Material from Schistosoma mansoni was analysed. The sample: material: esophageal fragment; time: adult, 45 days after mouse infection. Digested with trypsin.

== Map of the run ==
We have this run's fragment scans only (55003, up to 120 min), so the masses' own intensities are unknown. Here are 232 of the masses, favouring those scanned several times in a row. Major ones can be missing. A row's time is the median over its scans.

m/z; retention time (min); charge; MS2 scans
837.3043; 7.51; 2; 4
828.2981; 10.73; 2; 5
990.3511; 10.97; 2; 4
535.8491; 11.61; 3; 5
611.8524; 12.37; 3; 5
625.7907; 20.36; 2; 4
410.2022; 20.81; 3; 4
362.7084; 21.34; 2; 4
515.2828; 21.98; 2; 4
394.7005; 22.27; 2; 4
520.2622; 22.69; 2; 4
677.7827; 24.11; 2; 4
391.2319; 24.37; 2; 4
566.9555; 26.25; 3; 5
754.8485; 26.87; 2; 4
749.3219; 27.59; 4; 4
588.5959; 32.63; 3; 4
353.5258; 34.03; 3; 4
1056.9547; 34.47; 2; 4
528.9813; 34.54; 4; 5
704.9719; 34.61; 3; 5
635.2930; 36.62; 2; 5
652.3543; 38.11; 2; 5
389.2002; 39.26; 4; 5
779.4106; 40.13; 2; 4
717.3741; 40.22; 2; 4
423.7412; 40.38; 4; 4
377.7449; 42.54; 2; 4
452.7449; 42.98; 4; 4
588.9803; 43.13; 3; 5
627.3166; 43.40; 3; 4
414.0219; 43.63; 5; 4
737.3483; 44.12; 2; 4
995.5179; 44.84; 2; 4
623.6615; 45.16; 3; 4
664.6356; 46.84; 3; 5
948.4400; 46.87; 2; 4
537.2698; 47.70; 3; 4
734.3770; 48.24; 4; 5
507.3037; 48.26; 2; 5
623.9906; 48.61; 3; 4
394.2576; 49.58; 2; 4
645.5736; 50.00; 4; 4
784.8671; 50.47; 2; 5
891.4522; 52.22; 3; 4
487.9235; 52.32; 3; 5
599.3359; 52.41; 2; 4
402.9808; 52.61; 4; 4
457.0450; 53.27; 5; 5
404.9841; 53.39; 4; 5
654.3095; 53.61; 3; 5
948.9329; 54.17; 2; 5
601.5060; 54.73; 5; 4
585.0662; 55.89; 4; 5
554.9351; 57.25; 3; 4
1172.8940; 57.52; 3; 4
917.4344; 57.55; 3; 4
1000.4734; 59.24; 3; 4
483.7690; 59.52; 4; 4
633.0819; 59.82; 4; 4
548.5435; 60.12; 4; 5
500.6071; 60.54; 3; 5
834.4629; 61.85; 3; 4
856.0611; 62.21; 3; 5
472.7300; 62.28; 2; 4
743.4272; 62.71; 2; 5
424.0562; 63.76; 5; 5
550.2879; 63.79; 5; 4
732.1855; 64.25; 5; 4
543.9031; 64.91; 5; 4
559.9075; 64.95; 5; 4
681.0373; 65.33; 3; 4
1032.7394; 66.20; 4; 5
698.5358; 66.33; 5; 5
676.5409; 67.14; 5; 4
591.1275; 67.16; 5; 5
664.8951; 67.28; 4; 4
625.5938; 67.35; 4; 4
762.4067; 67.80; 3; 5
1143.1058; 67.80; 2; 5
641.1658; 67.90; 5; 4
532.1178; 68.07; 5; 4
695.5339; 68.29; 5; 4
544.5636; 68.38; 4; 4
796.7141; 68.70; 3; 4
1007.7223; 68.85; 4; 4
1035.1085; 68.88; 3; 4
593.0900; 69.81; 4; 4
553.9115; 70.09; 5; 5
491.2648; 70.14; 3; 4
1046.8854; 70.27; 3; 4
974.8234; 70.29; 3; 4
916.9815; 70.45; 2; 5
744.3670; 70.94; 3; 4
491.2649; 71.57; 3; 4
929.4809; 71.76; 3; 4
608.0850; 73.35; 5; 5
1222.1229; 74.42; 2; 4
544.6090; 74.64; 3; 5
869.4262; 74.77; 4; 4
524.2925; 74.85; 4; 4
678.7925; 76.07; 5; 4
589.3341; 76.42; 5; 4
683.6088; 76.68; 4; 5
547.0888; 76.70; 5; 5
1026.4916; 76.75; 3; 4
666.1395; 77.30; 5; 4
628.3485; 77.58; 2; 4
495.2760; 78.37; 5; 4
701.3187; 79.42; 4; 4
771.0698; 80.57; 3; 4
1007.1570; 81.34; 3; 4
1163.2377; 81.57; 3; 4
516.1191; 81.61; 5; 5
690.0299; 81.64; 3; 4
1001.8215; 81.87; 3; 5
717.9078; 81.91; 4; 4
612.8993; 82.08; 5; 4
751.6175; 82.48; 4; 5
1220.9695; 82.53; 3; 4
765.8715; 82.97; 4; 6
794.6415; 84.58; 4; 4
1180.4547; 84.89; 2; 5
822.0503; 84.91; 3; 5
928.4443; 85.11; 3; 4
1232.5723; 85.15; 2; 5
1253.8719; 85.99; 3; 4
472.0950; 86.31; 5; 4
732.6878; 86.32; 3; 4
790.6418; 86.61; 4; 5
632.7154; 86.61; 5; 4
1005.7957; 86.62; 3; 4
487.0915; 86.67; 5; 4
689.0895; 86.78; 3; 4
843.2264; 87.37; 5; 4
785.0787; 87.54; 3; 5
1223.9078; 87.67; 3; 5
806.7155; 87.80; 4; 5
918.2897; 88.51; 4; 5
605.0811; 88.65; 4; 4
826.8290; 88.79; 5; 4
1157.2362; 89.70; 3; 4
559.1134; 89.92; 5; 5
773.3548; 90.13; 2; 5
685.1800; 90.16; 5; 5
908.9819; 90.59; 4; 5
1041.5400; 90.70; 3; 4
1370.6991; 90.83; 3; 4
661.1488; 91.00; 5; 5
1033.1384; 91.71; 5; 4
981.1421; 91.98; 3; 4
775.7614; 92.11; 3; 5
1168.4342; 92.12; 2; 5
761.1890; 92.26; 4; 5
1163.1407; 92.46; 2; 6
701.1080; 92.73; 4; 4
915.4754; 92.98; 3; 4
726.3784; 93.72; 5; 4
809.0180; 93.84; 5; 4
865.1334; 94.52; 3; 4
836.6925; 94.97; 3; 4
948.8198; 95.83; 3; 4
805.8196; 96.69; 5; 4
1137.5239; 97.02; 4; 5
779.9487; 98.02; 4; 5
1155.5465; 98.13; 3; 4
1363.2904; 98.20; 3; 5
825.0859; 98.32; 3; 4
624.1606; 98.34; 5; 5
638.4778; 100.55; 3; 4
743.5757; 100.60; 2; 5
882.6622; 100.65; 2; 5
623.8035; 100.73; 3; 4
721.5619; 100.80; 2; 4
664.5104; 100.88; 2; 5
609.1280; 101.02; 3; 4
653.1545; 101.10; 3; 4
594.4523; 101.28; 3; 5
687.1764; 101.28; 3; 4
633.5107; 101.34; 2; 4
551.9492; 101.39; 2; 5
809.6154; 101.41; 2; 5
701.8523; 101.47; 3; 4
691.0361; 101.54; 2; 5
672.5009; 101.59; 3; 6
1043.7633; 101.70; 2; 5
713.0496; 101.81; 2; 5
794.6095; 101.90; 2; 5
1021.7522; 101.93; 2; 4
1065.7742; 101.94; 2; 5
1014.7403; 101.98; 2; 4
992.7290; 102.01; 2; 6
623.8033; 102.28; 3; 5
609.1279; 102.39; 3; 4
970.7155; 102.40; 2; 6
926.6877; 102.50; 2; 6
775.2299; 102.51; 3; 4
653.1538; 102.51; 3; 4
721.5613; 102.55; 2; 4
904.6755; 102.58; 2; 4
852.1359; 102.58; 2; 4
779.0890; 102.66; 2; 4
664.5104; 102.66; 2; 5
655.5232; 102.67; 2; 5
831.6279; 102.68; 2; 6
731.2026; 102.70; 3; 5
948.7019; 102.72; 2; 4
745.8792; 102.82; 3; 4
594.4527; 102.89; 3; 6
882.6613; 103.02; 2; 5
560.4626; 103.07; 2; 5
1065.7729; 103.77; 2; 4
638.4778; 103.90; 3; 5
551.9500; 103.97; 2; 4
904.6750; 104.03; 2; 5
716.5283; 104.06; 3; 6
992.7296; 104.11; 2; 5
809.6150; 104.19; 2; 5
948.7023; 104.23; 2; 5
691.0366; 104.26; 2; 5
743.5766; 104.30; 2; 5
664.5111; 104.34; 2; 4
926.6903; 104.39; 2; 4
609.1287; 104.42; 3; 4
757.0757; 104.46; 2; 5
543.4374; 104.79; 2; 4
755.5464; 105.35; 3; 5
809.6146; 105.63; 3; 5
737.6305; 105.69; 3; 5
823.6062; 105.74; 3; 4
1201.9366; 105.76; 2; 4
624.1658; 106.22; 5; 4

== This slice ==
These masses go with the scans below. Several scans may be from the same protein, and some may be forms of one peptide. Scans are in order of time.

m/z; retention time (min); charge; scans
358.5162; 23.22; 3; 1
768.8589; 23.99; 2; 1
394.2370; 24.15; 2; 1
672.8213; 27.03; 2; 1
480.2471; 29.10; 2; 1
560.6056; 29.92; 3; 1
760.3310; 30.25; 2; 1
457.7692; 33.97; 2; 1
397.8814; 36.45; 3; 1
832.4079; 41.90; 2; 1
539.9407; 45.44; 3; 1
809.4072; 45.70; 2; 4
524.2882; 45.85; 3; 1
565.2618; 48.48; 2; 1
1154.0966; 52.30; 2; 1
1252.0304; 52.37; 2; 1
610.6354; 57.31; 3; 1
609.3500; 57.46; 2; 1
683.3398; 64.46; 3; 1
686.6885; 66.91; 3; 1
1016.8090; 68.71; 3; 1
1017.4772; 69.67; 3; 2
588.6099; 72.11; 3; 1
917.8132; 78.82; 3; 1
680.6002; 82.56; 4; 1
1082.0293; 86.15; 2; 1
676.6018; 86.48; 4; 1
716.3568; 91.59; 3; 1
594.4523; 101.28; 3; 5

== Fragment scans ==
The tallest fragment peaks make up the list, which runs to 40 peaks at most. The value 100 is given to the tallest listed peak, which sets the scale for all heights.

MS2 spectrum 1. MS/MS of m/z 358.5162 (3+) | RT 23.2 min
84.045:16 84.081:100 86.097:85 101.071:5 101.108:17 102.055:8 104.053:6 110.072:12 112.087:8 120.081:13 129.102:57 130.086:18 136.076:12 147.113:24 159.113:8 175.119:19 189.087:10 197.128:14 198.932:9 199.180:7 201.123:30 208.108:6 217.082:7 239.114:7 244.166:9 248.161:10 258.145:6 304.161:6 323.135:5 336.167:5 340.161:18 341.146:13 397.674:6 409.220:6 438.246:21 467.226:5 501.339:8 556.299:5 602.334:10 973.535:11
Ions assigned:
y1 +R	175.119
y2 +E	304.161
y3 +Y	467.226
b2 +TH	239.114
b4 +IG	409.220
imm E-18	84.045
imm L/I	86.097
imm E	102.055
imm H	110.072
imm R-17	112.087
imm Y	136.076
Assignment: THIGPTYER [near certain]

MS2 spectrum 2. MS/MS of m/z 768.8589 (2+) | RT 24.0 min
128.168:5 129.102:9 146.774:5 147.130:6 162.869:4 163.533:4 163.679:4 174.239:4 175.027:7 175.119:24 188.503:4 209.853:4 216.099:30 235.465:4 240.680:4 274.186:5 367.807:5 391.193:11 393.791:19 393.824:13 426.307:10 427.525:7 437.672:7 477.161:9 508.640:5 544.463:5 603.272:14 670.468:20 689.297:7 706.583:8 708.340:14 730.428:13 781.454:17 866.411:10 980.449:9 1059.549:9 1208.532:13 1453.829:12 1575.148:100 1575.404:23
Ions assigned:
y1 +R	175.119
y2 +V	274.186
y7	866.411
y8 +N	980.449
y10 +NN	1208.532
b2 +TN	216.099
Assignment: TNINNNNNNSYVR [near certain]

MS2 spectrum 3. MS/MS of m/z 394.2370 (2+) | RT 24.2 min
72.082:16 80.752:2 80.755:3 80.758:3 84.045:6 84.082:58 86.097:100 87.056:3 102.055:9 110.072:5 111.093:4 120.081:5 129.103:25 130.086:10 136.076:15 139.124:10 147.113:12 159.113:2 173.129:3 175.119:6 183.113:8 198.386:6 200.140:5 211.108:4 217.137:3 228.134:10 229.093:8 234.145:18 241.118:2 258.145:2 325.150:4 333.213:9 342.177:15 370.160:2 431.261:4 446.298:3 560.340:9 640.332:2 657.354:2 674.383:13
Ions assigned:
y1 +K	147.113
y2 +S	234.145
y3 +V	333.213
y4 +L	446.298
y5 +N	560.340
y6 +N	674.383
b2 +LN	228.134
b3 +N	342.177
y1-18	129.103
y1-17	130.086
y6-17	657.354
b2-17	211.108
b3-17	325.150
a2	200.140
int(NN)	229.093
imm V	72.082
imm K-17	84.082
imm L/I	86.097
imm N	87.056
Assignment: LNNLVSK [near certain]

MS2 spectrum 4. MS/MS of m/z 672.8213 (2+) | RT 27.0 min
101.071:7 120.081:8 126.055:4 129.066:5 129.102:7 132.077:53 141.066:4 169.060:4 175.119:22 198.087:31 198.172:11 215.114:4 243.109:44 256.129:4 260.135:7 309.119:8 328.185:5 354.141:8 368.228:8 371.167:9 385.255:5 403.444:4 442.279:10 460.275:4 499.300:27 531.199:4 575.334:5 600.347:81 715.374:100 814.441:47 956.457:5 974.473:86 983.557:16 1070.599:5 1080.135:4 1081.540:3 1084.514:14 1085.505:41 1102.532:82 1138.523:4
Ions assigned:
y1 +R	175.119
y3 +PI	385.255
y4 +G	442.279
y5 +G	499.300
y6 +T	600.347
y7 +D	715.374
y8 +V	814.441
y9 +C[+57.0215]	974.473
y10 +Q	1102.532
b2 +[+57.0215]-GQ	243.109
b3 +Q	371.167
b4 +C[+57.0215]	531.199
y3-17	368.228
y9-18	956.457
y10-18	1084.514
y10-17	1085.505
b3-17	354.141
a2	215.114
imm Q	101.071
Assignment: [+57.0215]-GQQC[+57.0215]VDTGGPIR [likely]

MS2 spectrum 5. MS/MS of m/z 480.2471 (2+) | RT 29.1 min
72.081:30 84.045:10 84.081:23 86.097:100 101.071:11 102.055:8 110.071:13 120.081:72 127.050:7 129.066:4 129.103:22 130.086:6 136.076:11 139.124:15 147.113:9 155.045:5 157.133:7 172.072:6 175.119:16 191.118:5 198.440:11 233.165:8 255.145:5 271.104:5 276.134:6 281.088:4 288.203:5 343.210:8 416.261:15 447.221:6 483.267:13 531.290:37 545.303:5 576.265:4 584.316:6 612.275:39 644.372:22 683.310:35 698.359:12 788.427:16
Ions assigned:
y1 +R	175.119
y2 +L	288.203
y3 +Q	416.261
y4 +D	531.290
y5 +L	644.372
y7 +GS	788.427
b2 +GN	172.072
b2-17	155.045
imm Q-17	84.045
imm L/I	86.097
imm Q	101.071
Assignment: GNGSLDQLR [near certain]

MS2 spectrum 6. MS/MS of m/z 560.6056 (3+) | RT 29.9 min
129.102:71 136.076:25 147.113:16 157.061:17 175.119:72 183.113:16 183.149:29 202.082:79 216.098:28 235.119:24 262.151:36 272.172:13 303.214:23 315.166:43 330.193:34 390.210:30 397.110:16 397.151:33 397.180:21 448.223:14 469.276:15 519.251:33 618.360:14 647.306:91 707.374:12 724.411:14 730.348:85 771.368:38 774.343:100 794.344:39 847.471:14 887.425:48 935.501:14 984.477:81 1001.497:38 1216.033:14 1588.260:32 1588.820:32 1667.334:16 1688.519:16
Ions assigned:
y1 +R	175.119
y3 +NT	390.210
y4 +E	519.251
y5 +Q	647.306
y6 +M[+15.9949]	794.344
b2 +SN	202.082
y6-64	730.348
y9-64	1001.497
b4-18	397.180
int(VNT)	315.166
Assignment: SNVNTVTAVM[+15.9949]QENTR [very likely]

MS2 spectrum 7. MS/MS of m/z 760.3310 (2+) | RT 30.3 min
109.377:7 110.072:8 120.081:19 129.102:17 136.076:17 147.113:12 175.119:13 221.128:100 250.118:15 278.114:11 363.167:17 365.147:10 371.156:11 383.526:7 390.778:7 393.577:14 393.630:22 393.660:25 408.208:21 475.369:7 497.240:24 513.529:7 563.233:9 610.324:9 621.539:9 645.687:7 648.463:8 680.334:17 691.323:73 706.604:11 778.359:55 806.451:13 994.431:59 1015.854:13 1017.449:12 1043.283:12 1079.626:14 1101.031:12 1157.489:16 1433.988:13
Ions assigned:
y1 +K	147.113
y4 +SSS	408.208
y7 +PGE	691.323
y8 +S	778.359
y10 +SE	994.431
y11 +Y	1157.489
b3 +TFN	363.167
y1-18	129.102
a2	221.128
int(NY-28)	250.118
int(NY)	278.114
int(NYS)	365.147
int(ESPG)	371.156
imm F	120.081
imm Y	136.076
Assignment: TFNYSESPGESSSK [very likely]

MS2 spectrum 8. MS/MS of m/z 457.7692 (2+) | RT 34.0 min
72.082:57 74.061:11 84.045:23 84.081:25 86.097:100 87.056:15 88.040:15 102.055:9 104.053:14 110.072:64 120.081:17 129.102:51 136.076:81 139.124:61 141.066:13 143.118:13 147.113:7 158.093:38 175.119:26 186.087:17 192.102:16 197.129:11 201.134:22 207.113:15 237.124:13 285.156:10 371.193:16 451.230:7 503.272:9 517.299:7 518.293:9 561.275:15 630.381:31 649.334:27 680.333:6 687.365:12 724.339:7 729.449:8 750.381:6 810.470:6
Ions assigned:
y1 +K	147.113
y4 +EQI	517.299
y5 +L	630.381
y6 +V	729.449
b2 +NA	186.087
b3 +V	285.156
y1-18	129.102
a1	87.056
a2	158.093
int(LEQ)	371.193
imm V	72.082
imm E-18	84.045
imm K-17	84.081
imm L/I	86.097
imm E	102.055
Assignment: NAVLEQIK [near certain]

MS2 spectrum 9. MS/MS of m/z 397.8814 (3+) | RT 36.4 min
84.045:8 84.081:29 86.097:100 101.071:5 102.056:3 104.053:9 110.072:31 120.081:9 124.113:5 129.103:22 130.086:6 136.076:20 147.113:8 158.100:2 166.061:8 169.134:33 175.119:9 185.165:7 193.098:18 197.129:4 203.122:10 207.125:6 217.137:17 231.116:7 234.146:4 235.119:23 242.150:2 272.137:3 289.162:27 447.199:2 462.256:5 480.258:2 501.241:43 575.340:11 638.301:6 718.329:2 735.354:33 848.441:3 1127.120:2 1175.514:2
Ions assigned:
y1 +R	175.119
y2 +N	289.162
y4 +PD	501.241
y5 +H	638.301
y6 +P	735.354
y7 +L	848.441
y2-17	272.137
y6-17	718.329
a2	217.137
int(MV-28)	203.122
int(PH-28)	207.125
int(MV)	231.116
int(PH)	235.119
int(PHPD)	447.199
imm L/I	86.097
imm M	104.053
imm H	110.072
Assignment: LMVLPHPDNR [near certain]

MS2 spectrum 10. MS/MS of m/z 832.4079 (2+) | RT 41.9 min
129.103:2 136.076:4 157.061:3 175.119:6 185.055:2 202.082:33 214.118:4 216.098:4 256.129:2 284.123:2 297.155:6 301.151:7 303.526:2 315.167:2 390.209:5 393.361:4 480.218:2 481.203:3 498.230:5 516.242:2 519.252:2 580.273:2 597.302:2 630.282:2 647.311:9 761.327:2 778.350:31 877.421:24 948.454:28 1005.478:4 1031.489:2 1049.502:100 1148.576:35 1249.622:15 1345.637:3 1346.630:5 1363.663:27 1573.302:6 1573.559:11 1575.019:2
Relative to scan 6, this peptide measures about 15.99 Da lighter. The peaks in common include scan 6's b2, y1, y3, y4 and y5. Moved by the same mass: that scan's y6 to 778.350.
Ions assigned:
y1 +R	175.119
y3 +NT	390.209
y4 +E	519.252
y5 +Q	647.311
y6 +M	778.350
y7 +V	877.421
y8 +A	948.454
y9 +T	1049.502
y10 +V	1148.576
y11 +T	1249.622
y12 +N	1363.663
b2 +SN	202.082
b3 +V	301.151
b5 +NT	516.242
y5-17	630.282
y6-17	761.327
y9-18	1031.489
y12-17	1346.630
b2-17	185.055
b3-17	284.123
b5-18	498.230
b6-18	597.302
int(NV)	214.118
int(NT)	216.098
int(VNT-18)	297.155
int(VNT)	315.167
Assignment: SNVNTVTAVMQENTR [near certain]

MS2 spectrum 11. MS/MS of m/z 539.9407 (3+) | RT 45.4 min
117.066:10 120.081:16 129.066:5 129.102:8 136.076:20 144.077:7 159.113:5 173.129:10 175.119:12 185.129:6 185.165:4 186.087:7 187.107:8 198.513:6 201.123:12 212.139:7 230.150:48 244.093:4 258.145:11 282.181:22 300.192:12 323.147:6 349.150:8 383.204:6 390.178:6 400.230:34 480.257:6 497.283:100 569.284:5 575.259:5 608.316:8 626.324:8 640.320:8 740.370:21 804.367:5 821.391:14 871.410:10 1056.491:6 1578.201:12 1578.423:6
Ions assigned:
y1 +R	175.119
y4 +PGA	400.230
y5 +P	497.283
y6 +E	626.324
y7 +N	740.370
y8 +M	871.410
y10 +GQ	1056.491
b2 +VS	187.107
b3 +L	300.192
y4-17	383.204
y5-17	480.257
y6-18	608.316
b3-18	282.181
a2	159.113
int(GA)	129.066
int(SL-28)	173.129
int(GQ)	186.087
int(SL)	201.123
int(NE)	244.093
int(YGQ)	349.150
imm Y	136.076
Assignment: VSLVYGQMNEPPGAR [near certain]

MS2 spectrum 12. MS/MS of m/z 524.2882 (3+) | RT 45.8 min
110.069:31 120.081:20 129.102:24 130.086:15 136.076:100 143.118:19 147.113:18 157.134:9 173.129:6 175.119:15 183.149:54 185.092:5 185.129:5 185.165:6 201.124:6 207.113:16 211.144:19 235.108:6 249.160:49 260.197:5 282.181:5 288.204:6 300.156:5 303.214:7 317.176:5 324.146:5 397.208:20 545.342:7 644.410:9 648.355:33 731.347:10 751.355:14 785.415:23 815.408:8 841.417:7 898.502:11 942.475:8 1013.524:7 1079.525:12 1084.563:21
Ions assigned:
y1 +K	147.113
y2 +L	260.197
y6	648.355
y7 +H	785.415
y8 +I	898.502
y9 +D	1013.524
y10 +A	1084.563
y1-18	129.102
y1-17	130.086
a2	249.160
int(IA-28)	157.134
int(PI-28)	183.149
int(IA)	185.129
int(PI)	211.144
int(PIA)	282.181
int(IAD)	300.156
int(PIAD)	397.208
imm H	110.069
imm Y	136.076
Assignment: LYPIADIHGTETLK [near certain]

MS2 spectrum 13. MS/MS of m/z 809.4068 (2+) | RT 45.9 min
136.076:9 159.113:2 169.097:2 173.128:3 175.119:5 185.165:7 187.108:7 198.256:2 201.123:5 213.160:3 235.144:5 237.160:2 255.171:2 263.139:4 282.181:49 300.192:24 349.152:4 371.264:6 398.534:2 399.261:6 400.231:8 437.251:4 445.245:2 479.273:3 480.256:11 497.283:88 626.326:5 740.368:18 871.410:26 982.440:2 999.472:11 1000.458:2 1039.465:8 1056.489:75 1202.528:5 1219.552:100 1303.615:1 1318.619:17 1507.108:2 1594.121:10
The same neutral mass as scan 11, in a different charge state and at about the same time. Recurring here: scan 11's b3, y1, y4, y5, y6, y7, y8 and y10.
Ions assigned:
y1 +R	175.119
y4 +PGA	400.231
y5 +P	497.283
y6 +E	626.326
y7 +N	740.368
y8 +M	871.410
y9 +Q	999.472
y10 +G	1056.489
y11 +Y	1219.552
y12 +V	1318.619
b2 +VS	187.108
b3 +L	300.192
b4 +V	399.261
y5-17	480.256
y9-17	982.440
y10-17	1039.465
y11-17	1202.528
b2-18	169.097
b3-18	282.181
a2	159.113
a4	371.264
int(SL-28)	173.128
int(LV-28)	185.165
int(SL)	201.123
int(LV)	213.160
int(VY-28)	235.144
int(VY)	263.139
int(YGQ)	349.152
imm Y	136.076
Assignment: VSLVYGQMNEPPGAR [near certain]

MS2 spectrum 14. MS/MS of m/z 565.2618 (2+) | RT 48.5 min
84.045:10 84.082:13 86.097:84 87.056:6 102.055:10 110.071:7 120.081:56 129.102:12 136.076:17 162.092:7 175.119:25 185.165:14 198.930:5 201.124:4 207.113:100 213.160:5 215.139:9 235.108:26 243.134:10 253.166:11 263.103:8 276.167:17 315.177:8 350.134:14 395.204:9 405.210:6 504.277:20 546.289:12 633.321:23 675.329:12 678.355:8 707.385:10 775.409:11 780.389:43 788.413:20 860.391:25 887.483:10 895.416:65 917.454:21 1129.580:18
Ions assigned:
y1 +R	175.119
y2 +T	276.167
y3 +E	405.210
y4 +V	504.277
y5 +E	633.321
y6 +F	780.389
y7 +D	895.416
b2 +SF	235.108
b3 +D	350.134
a2	207.113
int(FD)	263.103
imm E-18	84.045
imm E	102.055
imm F	120.081
Assignment: SFDFEVETR [near certain]
Further peaks fit a co-eluting peptide: GPARDPLPLPPSVGYR, charge 3, m/z 564.65; its peaks: y3 395.204, y6 678.355, b7 707.385, y7 775.409

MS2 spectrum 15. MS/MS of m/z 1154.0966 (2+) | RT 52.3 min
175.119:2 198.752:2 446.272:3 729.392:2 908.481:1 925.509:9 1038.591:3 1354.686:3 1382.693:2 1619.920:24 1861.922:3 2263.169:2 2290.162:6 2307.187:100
Ions assigned:
y1 +R	175.119
y4 +TLG	446.272
y7 +GPE	729.392
y9 +PV	925.509
y10 +I	1038.591
y16	1619.920
b13	1382.693
b18	1861.922
y9-17	908.481
a13	1354.686
precursor	2307.187
Assignment: GQQC[+57.0215]VDTGGPIRIPVGPETLGR [very likely]

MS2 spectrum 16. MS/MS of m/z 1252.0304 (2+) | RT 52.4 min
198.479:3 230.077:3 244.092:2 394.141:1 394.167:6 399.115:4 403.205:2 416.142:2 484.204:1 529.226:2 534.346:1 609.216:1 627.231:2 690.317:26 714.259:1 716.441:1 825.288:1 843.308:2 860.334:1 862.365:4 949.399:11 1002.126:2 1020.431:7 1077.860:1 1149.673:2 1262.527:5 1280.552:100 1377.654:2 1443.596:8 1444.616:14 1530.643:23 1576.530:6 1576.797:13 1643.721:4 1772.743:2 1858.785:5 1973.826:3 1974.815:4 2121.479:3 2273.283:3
Ions assigned:
y3 +NNR	403.205
y6 +GTE	690.317
y8 +GD	862.365
y9 +S	949.399
y10 +A	1020.431
y12 +PY	1280.552
y13 +Y	1443.596
y14 +S	1530.643
y15 +I	1643.721
y18 +DSE	1974.815
b2 +DN	230.077
b4 +EG	416.142
b5 +I	529.226
b8 +DSE	860.334
y12-18	1262.527
b4-17	399.115
b6-17	627.231
b7-17	714.259
b8-17	843.308
int(NE)	244.092
Assignment: DNEGIDSEISYPYASGDGTENNR [likely]

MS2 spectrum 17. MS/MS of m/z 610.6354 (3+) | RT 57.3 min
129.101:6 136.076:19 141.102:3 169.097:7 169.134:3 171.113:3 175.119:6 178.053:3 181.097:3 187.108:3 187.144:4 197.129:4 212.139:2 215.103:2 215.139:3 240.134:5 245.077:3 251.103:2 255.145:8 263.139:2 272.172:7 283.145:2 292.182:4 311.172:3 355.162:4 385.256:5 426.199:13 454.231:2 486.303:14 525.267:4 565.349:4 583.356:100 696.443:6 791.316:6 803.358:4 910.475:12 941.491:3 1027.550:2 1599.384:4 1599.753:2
Ions assigned:
y1 +R	175.119
y2 +P	272.172
y3 +L	385.256
y4 +T	486.303
y5 +P	583.356
y5^2	292.182
y6 +I	696.443
y9 +SDE	1027.550
b2 +VD	215.103
b5 +PAA	454.231
b6 +A	525.267
b8 +DY	803.358
y2-17	255.145
y5-18	565.349
a2	187.108
int(PA-28)	141.102
int(PA)	169.097
int(TL-28)	187.144
int(TL-18)	197.129
int(TL)	215.139
int(PAA)	240.134
int(DE)	245.077
int(YS)	251.103
int(PAAA)	311.172
int(DPAA)	355.162
int(PAAAD)	426.199
imm Y	136.076
Assignment: VDPAAADYSDEIPTLPR [near certain]

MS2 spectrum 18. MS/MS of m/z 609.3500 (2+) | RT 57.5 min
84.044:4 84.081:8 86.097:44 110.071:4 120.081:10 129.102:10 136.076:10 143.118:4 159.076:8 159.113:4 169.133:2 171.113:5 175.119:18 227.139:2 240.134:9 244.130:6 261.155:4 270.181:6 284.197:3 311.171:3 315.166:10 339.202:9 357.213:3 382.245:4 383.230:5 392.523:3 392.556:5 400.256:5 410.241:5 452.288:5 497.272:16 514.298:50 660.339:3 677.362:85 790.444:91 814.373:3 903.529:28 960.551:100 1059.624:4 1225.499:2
Ions assigned:
y1 +R	175.119
y4 +PLE	514.298
y5 +Y	677.362
y6 +L	790.444
y7 +L	903.529
y8 +G	960.551
y9 +V	1059.624
b2 +AS	159.076
b4 +VG	315.166
y4-17	497.272
y5-17	660.339
b3-18	240.134
b5-18	410.241
int(GL-28)	143.118
int(GL)	171.113
int(SVG)	244.130
int(VGL)	270.181
int(GLL)	284.197
int(SVGL)	357.213
imm E-18	84.044
imm L/I	86.097
imm Y	136.076
Assignment: ASVGLLYPLER [near certain]

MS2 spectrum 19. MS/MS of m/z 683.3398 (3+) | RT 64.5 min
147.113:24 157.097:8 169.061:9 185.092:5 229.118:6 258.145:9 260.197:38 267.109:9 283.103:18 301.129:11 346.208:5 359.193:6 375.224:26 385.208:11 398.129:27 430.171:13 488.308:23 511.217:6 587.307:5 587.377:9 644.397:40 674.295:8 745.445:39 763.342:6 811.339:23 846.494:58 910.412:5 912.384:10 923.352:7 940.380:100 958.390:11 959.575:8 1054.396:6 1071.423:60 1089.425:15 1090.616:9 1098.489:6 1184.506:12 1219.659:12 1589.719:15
Ions assigned:
y1 +K	147.113
y2 +L	260.197
y3 +D	375.224
y4 +I	488.308
y5 +V	587.377
y6 +G	644.397
y7 +T	745.445
y8 +T	846.494
y9 +I	959.575
y10 +M	1090.616
y11 +E	1219.659
b8	958.390
b9 +M	1089.425
b2-18	169.061
b3-18	283.103
b4-18	398.129
b5-18	511.217
b7-18	811.339
b8-18	940.380
b9-18	1071.423
b10-18	1184.506
int(GV)	157.097
int(DL)	229.118
int(TGV)	258.145
int(HE)	267.109
int(YH)	301.129
int(TTGV)	359.193
int(GVID)	385.208
int(YHE)	430.171
Assignment: EGNDLYHEMITTGVIDLK [near certain]

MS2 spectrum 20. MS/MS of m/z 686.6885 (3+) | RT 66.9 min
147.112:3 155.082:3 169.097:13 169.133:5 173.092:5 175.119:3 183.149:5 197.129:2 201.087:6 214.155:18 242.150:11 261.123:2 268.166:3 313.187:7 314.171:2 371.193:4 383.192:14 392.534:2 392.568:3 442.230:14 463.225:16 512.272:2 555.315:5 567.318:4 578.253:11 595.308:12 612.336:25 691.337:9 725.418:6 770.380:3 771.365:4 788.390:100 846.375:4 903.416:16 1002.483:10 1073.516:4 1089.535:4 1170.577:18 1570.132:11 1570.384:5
Ions assigned:
y1 +R	175.119
y4 +SNS	463.225
y5 +D	578.253
y6 +L	691.337
y7 +P	788.390
y8 +D	903.416
y9 +V	1002.483
y10 +A	1073.516
y11 +P	1170.577
b2 +[+57.0215]-AI	242.150
b3 +A	313.187
b4 +E	442.230
b5 +L	555.315
b6 +G	612.336
b7 +I	725.418
y7-18	770.380
y7-17	771.365
a2	214.155
int(PA)	169.097
int(AE-28)	173.092
int(AE)	201.087
int(YP)	261.123
int(PAV)	268.166
int(IAE)	314.171
int(AELG)	371.193
int(PAVD)	383.192
Assignment: [+57.0215]-AIAELGIYPAVDPLDSNSR [likely]

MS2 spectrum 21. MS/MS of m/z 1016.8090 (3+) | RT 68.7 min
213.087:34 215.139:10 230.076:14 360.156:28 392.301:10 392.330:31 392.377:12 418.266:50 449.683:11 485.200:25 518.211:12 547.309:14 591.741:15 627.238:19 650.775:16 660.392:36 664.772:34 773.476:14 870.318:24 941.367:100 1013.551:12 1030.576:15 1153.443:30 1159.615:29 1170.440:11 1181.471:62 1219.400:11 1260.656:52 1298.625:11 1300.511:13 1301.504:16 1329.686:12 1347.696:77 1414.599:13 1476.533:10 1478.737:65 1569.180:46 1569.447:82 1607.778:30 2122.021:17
Ions assigned:
y4	418.266
y5 +E	547.309
y6 +L	660.392
y7 +I	773.476
y9 +QE	1030.576
y10 +E	1159.615
y11 +T	1260.656
y12 +S	1347.696
y13 +M	1478.737
y14 +E	1607.778
b5	518.211
b8^2 +HQD	449.683
b9^2 +A	485.200
b11 +PD	1181.471
b12^2 +F	664.772
y9-17	1013.551
y12-18	1329.686
int(PD)	213.087
int(PDF)	360.156
Assignment: M[+15.9949]MS[-18.0106]GIHQDAPDFIEMSTEQEILETGIK [toss-up] / M[+15.9949]MSGIHQD[-18.0106]APDFIEMSTEQEILETGIK [long shot] / MM[+15.9949]S[-18.0106]GIHQDAPDFIEMSTEQEILETGIK [long shot]

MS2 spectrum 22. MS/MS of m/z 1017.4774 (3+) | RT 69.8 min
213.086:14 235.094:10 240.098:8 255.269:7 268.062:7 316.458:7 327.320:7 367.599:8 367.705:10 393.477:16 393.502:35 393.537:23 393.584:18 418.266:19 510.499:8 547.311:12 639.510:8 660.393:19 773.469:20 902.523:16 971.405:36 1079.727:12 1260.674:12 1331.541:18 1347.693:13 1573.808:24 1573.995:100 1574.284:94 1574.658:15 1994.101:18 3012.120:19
Ions assigned:
y4	418.266
y5 +E	547.311
y6 +L	660.393
y7 +I	773.469
y8 +E	902.523
y11 +TEQ	1260.674
y12 +S	1347.693
b9	971.405
a2	235.094
Assignment: MMSGIHQDAPDFIEMSTEQEILETGIK [very likely]

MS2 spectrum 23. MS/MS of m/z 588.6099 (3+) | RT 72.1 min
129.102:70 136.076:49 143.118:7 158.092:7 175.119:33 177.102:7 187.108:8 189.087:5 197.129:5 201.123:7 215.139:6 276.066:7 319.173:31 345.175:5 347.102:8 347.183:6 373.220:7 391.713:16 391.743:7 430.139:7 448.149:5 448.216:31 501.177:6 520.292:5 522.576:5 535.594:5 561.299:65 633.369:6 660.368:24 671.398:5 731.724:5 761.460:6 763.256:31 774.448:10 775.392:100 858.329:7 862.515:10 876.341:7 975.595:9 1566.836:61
Ions assigned:
y1 +R	175.119
y3 +GS	319.173
y4 +E	448.216
y5 +I	561.299
y6 +V	660.368
y7 +D	775.392
b2 +C[+57.0215]D	276.066
b3 +A	347.102
b4 +T	448.149
b7 +AED	763.256
b8 +L	876.341
y1-17	158.092
b4-18	430.139
b5-18	501.177
b8-18	858.329
Assignment: C[+57.0215]DATAEDLIDVIEGSR [near certain]
Further peaks fit a co-eluting peptide: AGFGLANEGFKTAIITKLFPTR, charge 4, m/z 588.83; its peaks: y3 373.220, y4 520.292, y5 633.369, y7 862.515, y8 975.595

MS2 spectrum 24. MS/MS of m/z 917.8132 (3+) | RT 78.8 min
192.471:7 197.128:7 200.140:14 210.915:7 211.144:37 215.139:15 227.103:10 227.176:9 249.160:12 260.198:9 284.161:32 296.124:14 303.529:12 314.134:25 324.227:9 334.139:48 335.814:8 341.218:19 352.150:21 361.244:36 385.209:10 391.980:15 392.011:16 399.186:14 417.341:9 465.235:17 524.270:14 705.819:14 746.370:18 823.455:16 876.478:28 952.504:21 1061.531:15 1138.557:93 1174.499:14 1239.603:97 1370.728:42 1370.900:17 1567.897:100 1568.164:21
Ions assigned:
y2 +LK	260.198
y3 +T	361.244
y7	823.455
y8 +E	952.504
y10 +GE	1138.557
y11 +T	1239.603
b3 +STY	352.150
b4 +L	465.235
b8	876.478
b3-18	334.139
b7-17	746.370
int(LT-18)	197.128
int(LP)	211.144
int(LT)	215.139
int(PE)	227.103
int(LL)	227.176
int(PES-18)	296.124
int(PES)	314.134
int(PIL)	324.227
int(PESPI)	524.270
Assignment: STYLLANLPESPILTGEEGEYLTLK [very likely]

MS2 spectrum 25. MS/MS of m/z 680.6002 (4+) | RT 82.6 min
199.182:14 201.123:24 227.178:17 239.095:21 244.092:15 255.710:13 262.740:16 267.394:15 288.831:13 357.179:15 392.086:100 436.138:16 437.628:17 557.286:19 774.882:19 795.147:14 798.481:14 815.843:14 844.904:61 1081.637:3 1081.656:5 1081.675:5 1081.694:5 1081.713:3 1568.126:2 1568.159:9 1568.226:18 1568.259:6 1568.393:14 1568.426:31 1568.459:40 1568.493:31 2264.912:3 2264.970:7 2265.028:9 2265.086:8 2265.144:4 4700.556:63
Ions assigned:
y13^2	774.882
b2 +SL	201.123
b5 +QDI	557.286
Assignment: SLQDIIAILGM[+15.9949]DELSEEDRLTVSR [toss-up]

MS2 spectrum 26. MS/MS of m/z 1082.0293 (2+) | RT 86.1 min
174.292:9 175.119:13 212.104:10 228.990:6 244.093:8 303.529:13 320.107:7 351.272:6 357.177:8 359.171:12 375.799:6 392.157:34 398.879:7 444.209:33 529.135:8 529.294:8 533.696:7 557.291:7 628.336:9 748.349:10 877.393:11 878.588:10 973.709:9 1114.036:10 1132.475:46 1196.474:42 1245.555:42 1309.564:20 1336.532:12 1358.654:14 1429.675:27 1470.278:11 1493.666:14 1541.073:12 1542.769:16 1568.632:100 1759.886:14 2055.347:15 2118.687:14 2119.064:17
Ions assigned:
y1 +R	175.119
y6	748.349
y7 +E	877.393
y10 +GM[+15.9949]D	1196.474
y11 +L	1309.564
y13 +AI	1493.666
b4	444.209
b5 +I	557.291
y10-64	1132.475
y11-64	1245.555
y13-64	1429.675
y14-64	1542.769
int(LQD)	357.177
Assignment: SLQDIIAILGM[+15.9949]DELSEEDR [very likely]

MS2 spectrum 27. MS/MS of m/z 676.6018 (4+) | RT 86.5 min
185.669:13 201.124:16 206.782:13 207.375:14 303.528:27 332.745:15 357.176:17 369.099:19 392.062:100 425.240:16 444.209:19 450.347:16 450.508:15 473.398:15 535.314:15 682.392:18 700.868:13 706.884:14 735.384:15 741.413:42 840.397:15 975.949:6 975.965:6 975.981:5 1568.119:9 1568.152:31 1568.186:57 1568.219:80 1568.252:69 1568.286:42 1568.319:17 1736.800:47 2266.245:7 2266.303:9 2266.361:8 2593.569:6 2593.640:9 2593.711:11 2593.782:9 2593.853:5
Ions assigned:
y14^2	840.397
y15 +G	1736.800
b2 +SL	201.124
b4 +QD	444.209
b7 +IIA	741.413
Assignment: SLQDIIAILGMDELSEEDRLTVSR [toss-up]

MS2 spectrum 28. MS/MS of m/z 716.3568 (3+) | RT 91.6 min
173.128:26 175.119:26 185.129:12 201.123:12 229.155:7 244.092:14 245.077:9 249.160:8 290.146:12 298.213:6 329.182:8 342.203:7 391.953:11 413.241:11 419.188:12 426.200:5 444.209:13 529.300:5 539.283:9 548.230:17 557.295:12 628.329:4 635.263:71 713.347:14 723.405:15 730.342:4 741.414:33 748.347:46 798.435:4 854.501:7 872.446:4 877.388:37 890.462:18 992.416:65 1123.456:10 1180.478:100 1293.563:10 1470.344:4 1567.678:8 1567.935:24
Compared with scan 26, this peptide measures about 16.00 Da lighter. Recurring here: scan 26's b4, b5, y1, y6 and y7. Shifted by that mass: scan 26's y10 to 1180.478, y11 to 1293.563.
Ions assigned:
y1 +R	175.119
y2 +D	290.146
y3 +E	419.188
y4 +E	548.230
y5 +S	635.263
y6 +L	748.347
y7 +E	877.388
y8 +D	992.416
y9 +M	1123.456
y10 +G	1180.478
y11 +L	1293.563
b2 +SL	201.123
b3 +Q	329.182
b4 +D	444.209
b5 +I	557.295
b7 +IA	741.414
b8 +I	854.501
y6-18	730.342
b4-18	426.200
b5-18	539.283
b7-18	723.405
a2	173.128
a5	529.300
int(IA)	185.129
int(QD)	244.092
int(DE)	245.077
int(IIA)	298.213
int(DII)	342.203
int(DIIA)	413.241
Assignment: SLQDIIAILGMDELSEEDR [near certain]

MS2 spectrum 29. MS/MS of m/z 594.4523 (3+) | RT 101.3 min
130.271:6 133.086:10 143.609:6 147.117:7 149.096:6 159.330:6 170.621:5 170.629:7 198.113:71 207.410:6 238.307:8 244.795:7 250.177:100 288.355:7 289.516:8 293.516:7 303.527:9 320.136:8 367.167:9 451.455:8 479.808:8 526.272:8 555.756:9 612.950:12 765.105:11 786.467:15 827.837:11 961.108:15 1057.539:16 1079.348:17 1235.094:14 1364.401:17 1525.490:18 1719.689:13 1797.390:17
Ions assigned: no ion series assigned
Assignment: none found

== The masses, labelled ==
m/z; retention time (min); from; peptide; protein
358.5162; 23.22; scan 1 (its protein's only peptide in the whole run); THIGPTYER; HECT-type E3 ubiquitin transferase (A0A3Q0KSG0) (rests on one peptide)
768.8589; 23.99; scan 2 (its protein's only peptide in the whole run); TNINNNNNNSYVR; Ras-associating domain-containing protein (A0A5K4FAD1) (rests on one peptide)
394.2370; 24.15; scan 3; LNNLVSK; IMP25
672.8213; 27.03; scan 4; [+57.0215]-GQQC[+57.0215]VDTGGPIR (uncertain); ATP synthase subunit beta (A0A3Q0KEM2), if the peptide is right
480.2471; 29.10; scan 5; GNGSLDQLR; IMP25
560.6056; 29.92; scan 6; SNVNTVTAVM[+15.9949]QENTR; IMP25
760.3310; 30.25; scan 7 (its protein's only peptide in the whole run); TFNYSESPGESSSK; SH3_10 domain-containing protein (A0A3Q0KKS5) (rests on one peptide)
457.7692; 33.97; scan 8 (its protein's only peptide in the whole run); NAVLEQIK; phosphatidylserine decarboxylase (A0A3Q0KD90) (rests on one peptide)
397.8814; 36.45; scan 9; LMVLPHPDNR; FACT complex subunit SSRP1 (A0A3Q0KPJ4)
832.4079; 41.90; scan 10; SNVNTVTAVMQENTR; IMP25
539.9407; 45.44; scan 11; VSLVYGQMNEPPGAR; ATP synthase subunit beta (A0A3Q0KEM2)
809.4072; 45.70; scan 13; VSLVYGQMNEPPGAR; ATP synthase subunit beta (A0A3Q0KEM2)
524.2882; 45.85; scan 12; LYPIADIHGTETLK; DNAj-related (A0A3Q0KNX7)
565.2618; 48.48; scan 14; SFDFEVETR; FACT complex subunit SSRP1 (A0A3Q0KPJ4)
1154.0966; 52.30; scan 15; GQQC[+57.0215]VDTGGPIRIPVGPETLGR; ATP synthase subunit beta (A0A3Q0KEM2)
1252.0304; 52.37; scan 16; DNEGIDSEISYPYASGDGTENNR (uncertain); -
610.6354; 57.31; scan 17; VDPAAADYSDEIPTLPR; Protein RER1 (G4VBM7)
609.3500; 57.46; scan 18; ASVGLLYPLER; FACT complex subunit SSRP1 (A0A3Q0KPJ4)
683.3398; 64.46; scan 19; EGNDLYHEMITTGVIDLK; ATP synthase subunit beta (A0A3Q0KEM2)
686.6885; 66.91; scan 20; [+57.0215]-AIAELGIYPAVDPLDSNSR (uncertain); ATP synthase subunit beta (A0A3Q0KEM2), if the peptide is right
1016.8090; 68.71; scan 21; M[+15.9949]MS[-18.0106]GIHQDAPDFIEMSTEQEILETGIK (site uncertain); ATP synthase subunit beta (A0A3Q0KEM2)
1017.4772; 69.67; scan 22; MMSGIHQDAPDFIEMSTEQEILETGIK; ATP synthase subunit beta (A0A3Q0KEM2)
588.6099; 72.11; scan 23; C[+57.0215]DATAEDLIDVIEGSR; Developmentally-regulated GTP-binding protein 1 (A0A3Q0KT52)
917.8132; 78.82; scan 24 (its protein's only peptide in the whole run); STYLLANLPESPILTGEEGEYLTLK; Putative ran-binding protein (A0A3Q0KI10) (rests on one peptide)
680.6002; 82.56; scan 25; SLQDIIAILGM[+15.9949]DELSEEDRLTVSR (uncertain); ATP synthase subunit beta (A0A3Q0KEM2), if the peptide is right
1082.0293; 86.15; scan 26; SLQDIIAILGM[+15.9949]DELSEEDR; ATP synthase subunit beta (A0A3Q0KEM2)
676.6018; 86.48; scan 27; SLQDIIAILGMDELSEEDRLTVSR (uncertain); ATP synthase subunit beta (A0A3Q0KEM2), if the peptide is right
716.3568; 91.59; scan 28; SLQDIIAILGMDELSEEDR; ATP synthase subunit beta (A0A3Q0KEM2)
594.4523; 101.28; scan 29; probably an ethoxylated polymer, in a series with steps of C2H4O; -

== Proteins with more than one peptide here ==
- Scans 3, 5, 6 and 10: 3 peptides of Vesicle-associated membrane protein 7 (IMP25, Q26586). These scans cover residues 123-146 and 155-161 of its 223 residues.
- Scans 9, 14 and 18: 3 peptides of FACT complex subunit SSRP1 (A0A3Q0KPJ4). These scans cover residues 241-250, 346-356 and 387-395 of its 685 residues.
- Scans 11, 13, 15, 19, 21, 22, 26 and 28: 5 peptides of ATP synthase subunit beta (A0A3Q0KEM2). These scans cover residues 111-132, 151-177, 231-248, 254-268 and 422-440 of its 517 residues. Scans 4, 20, 25 and 27 may belong here too.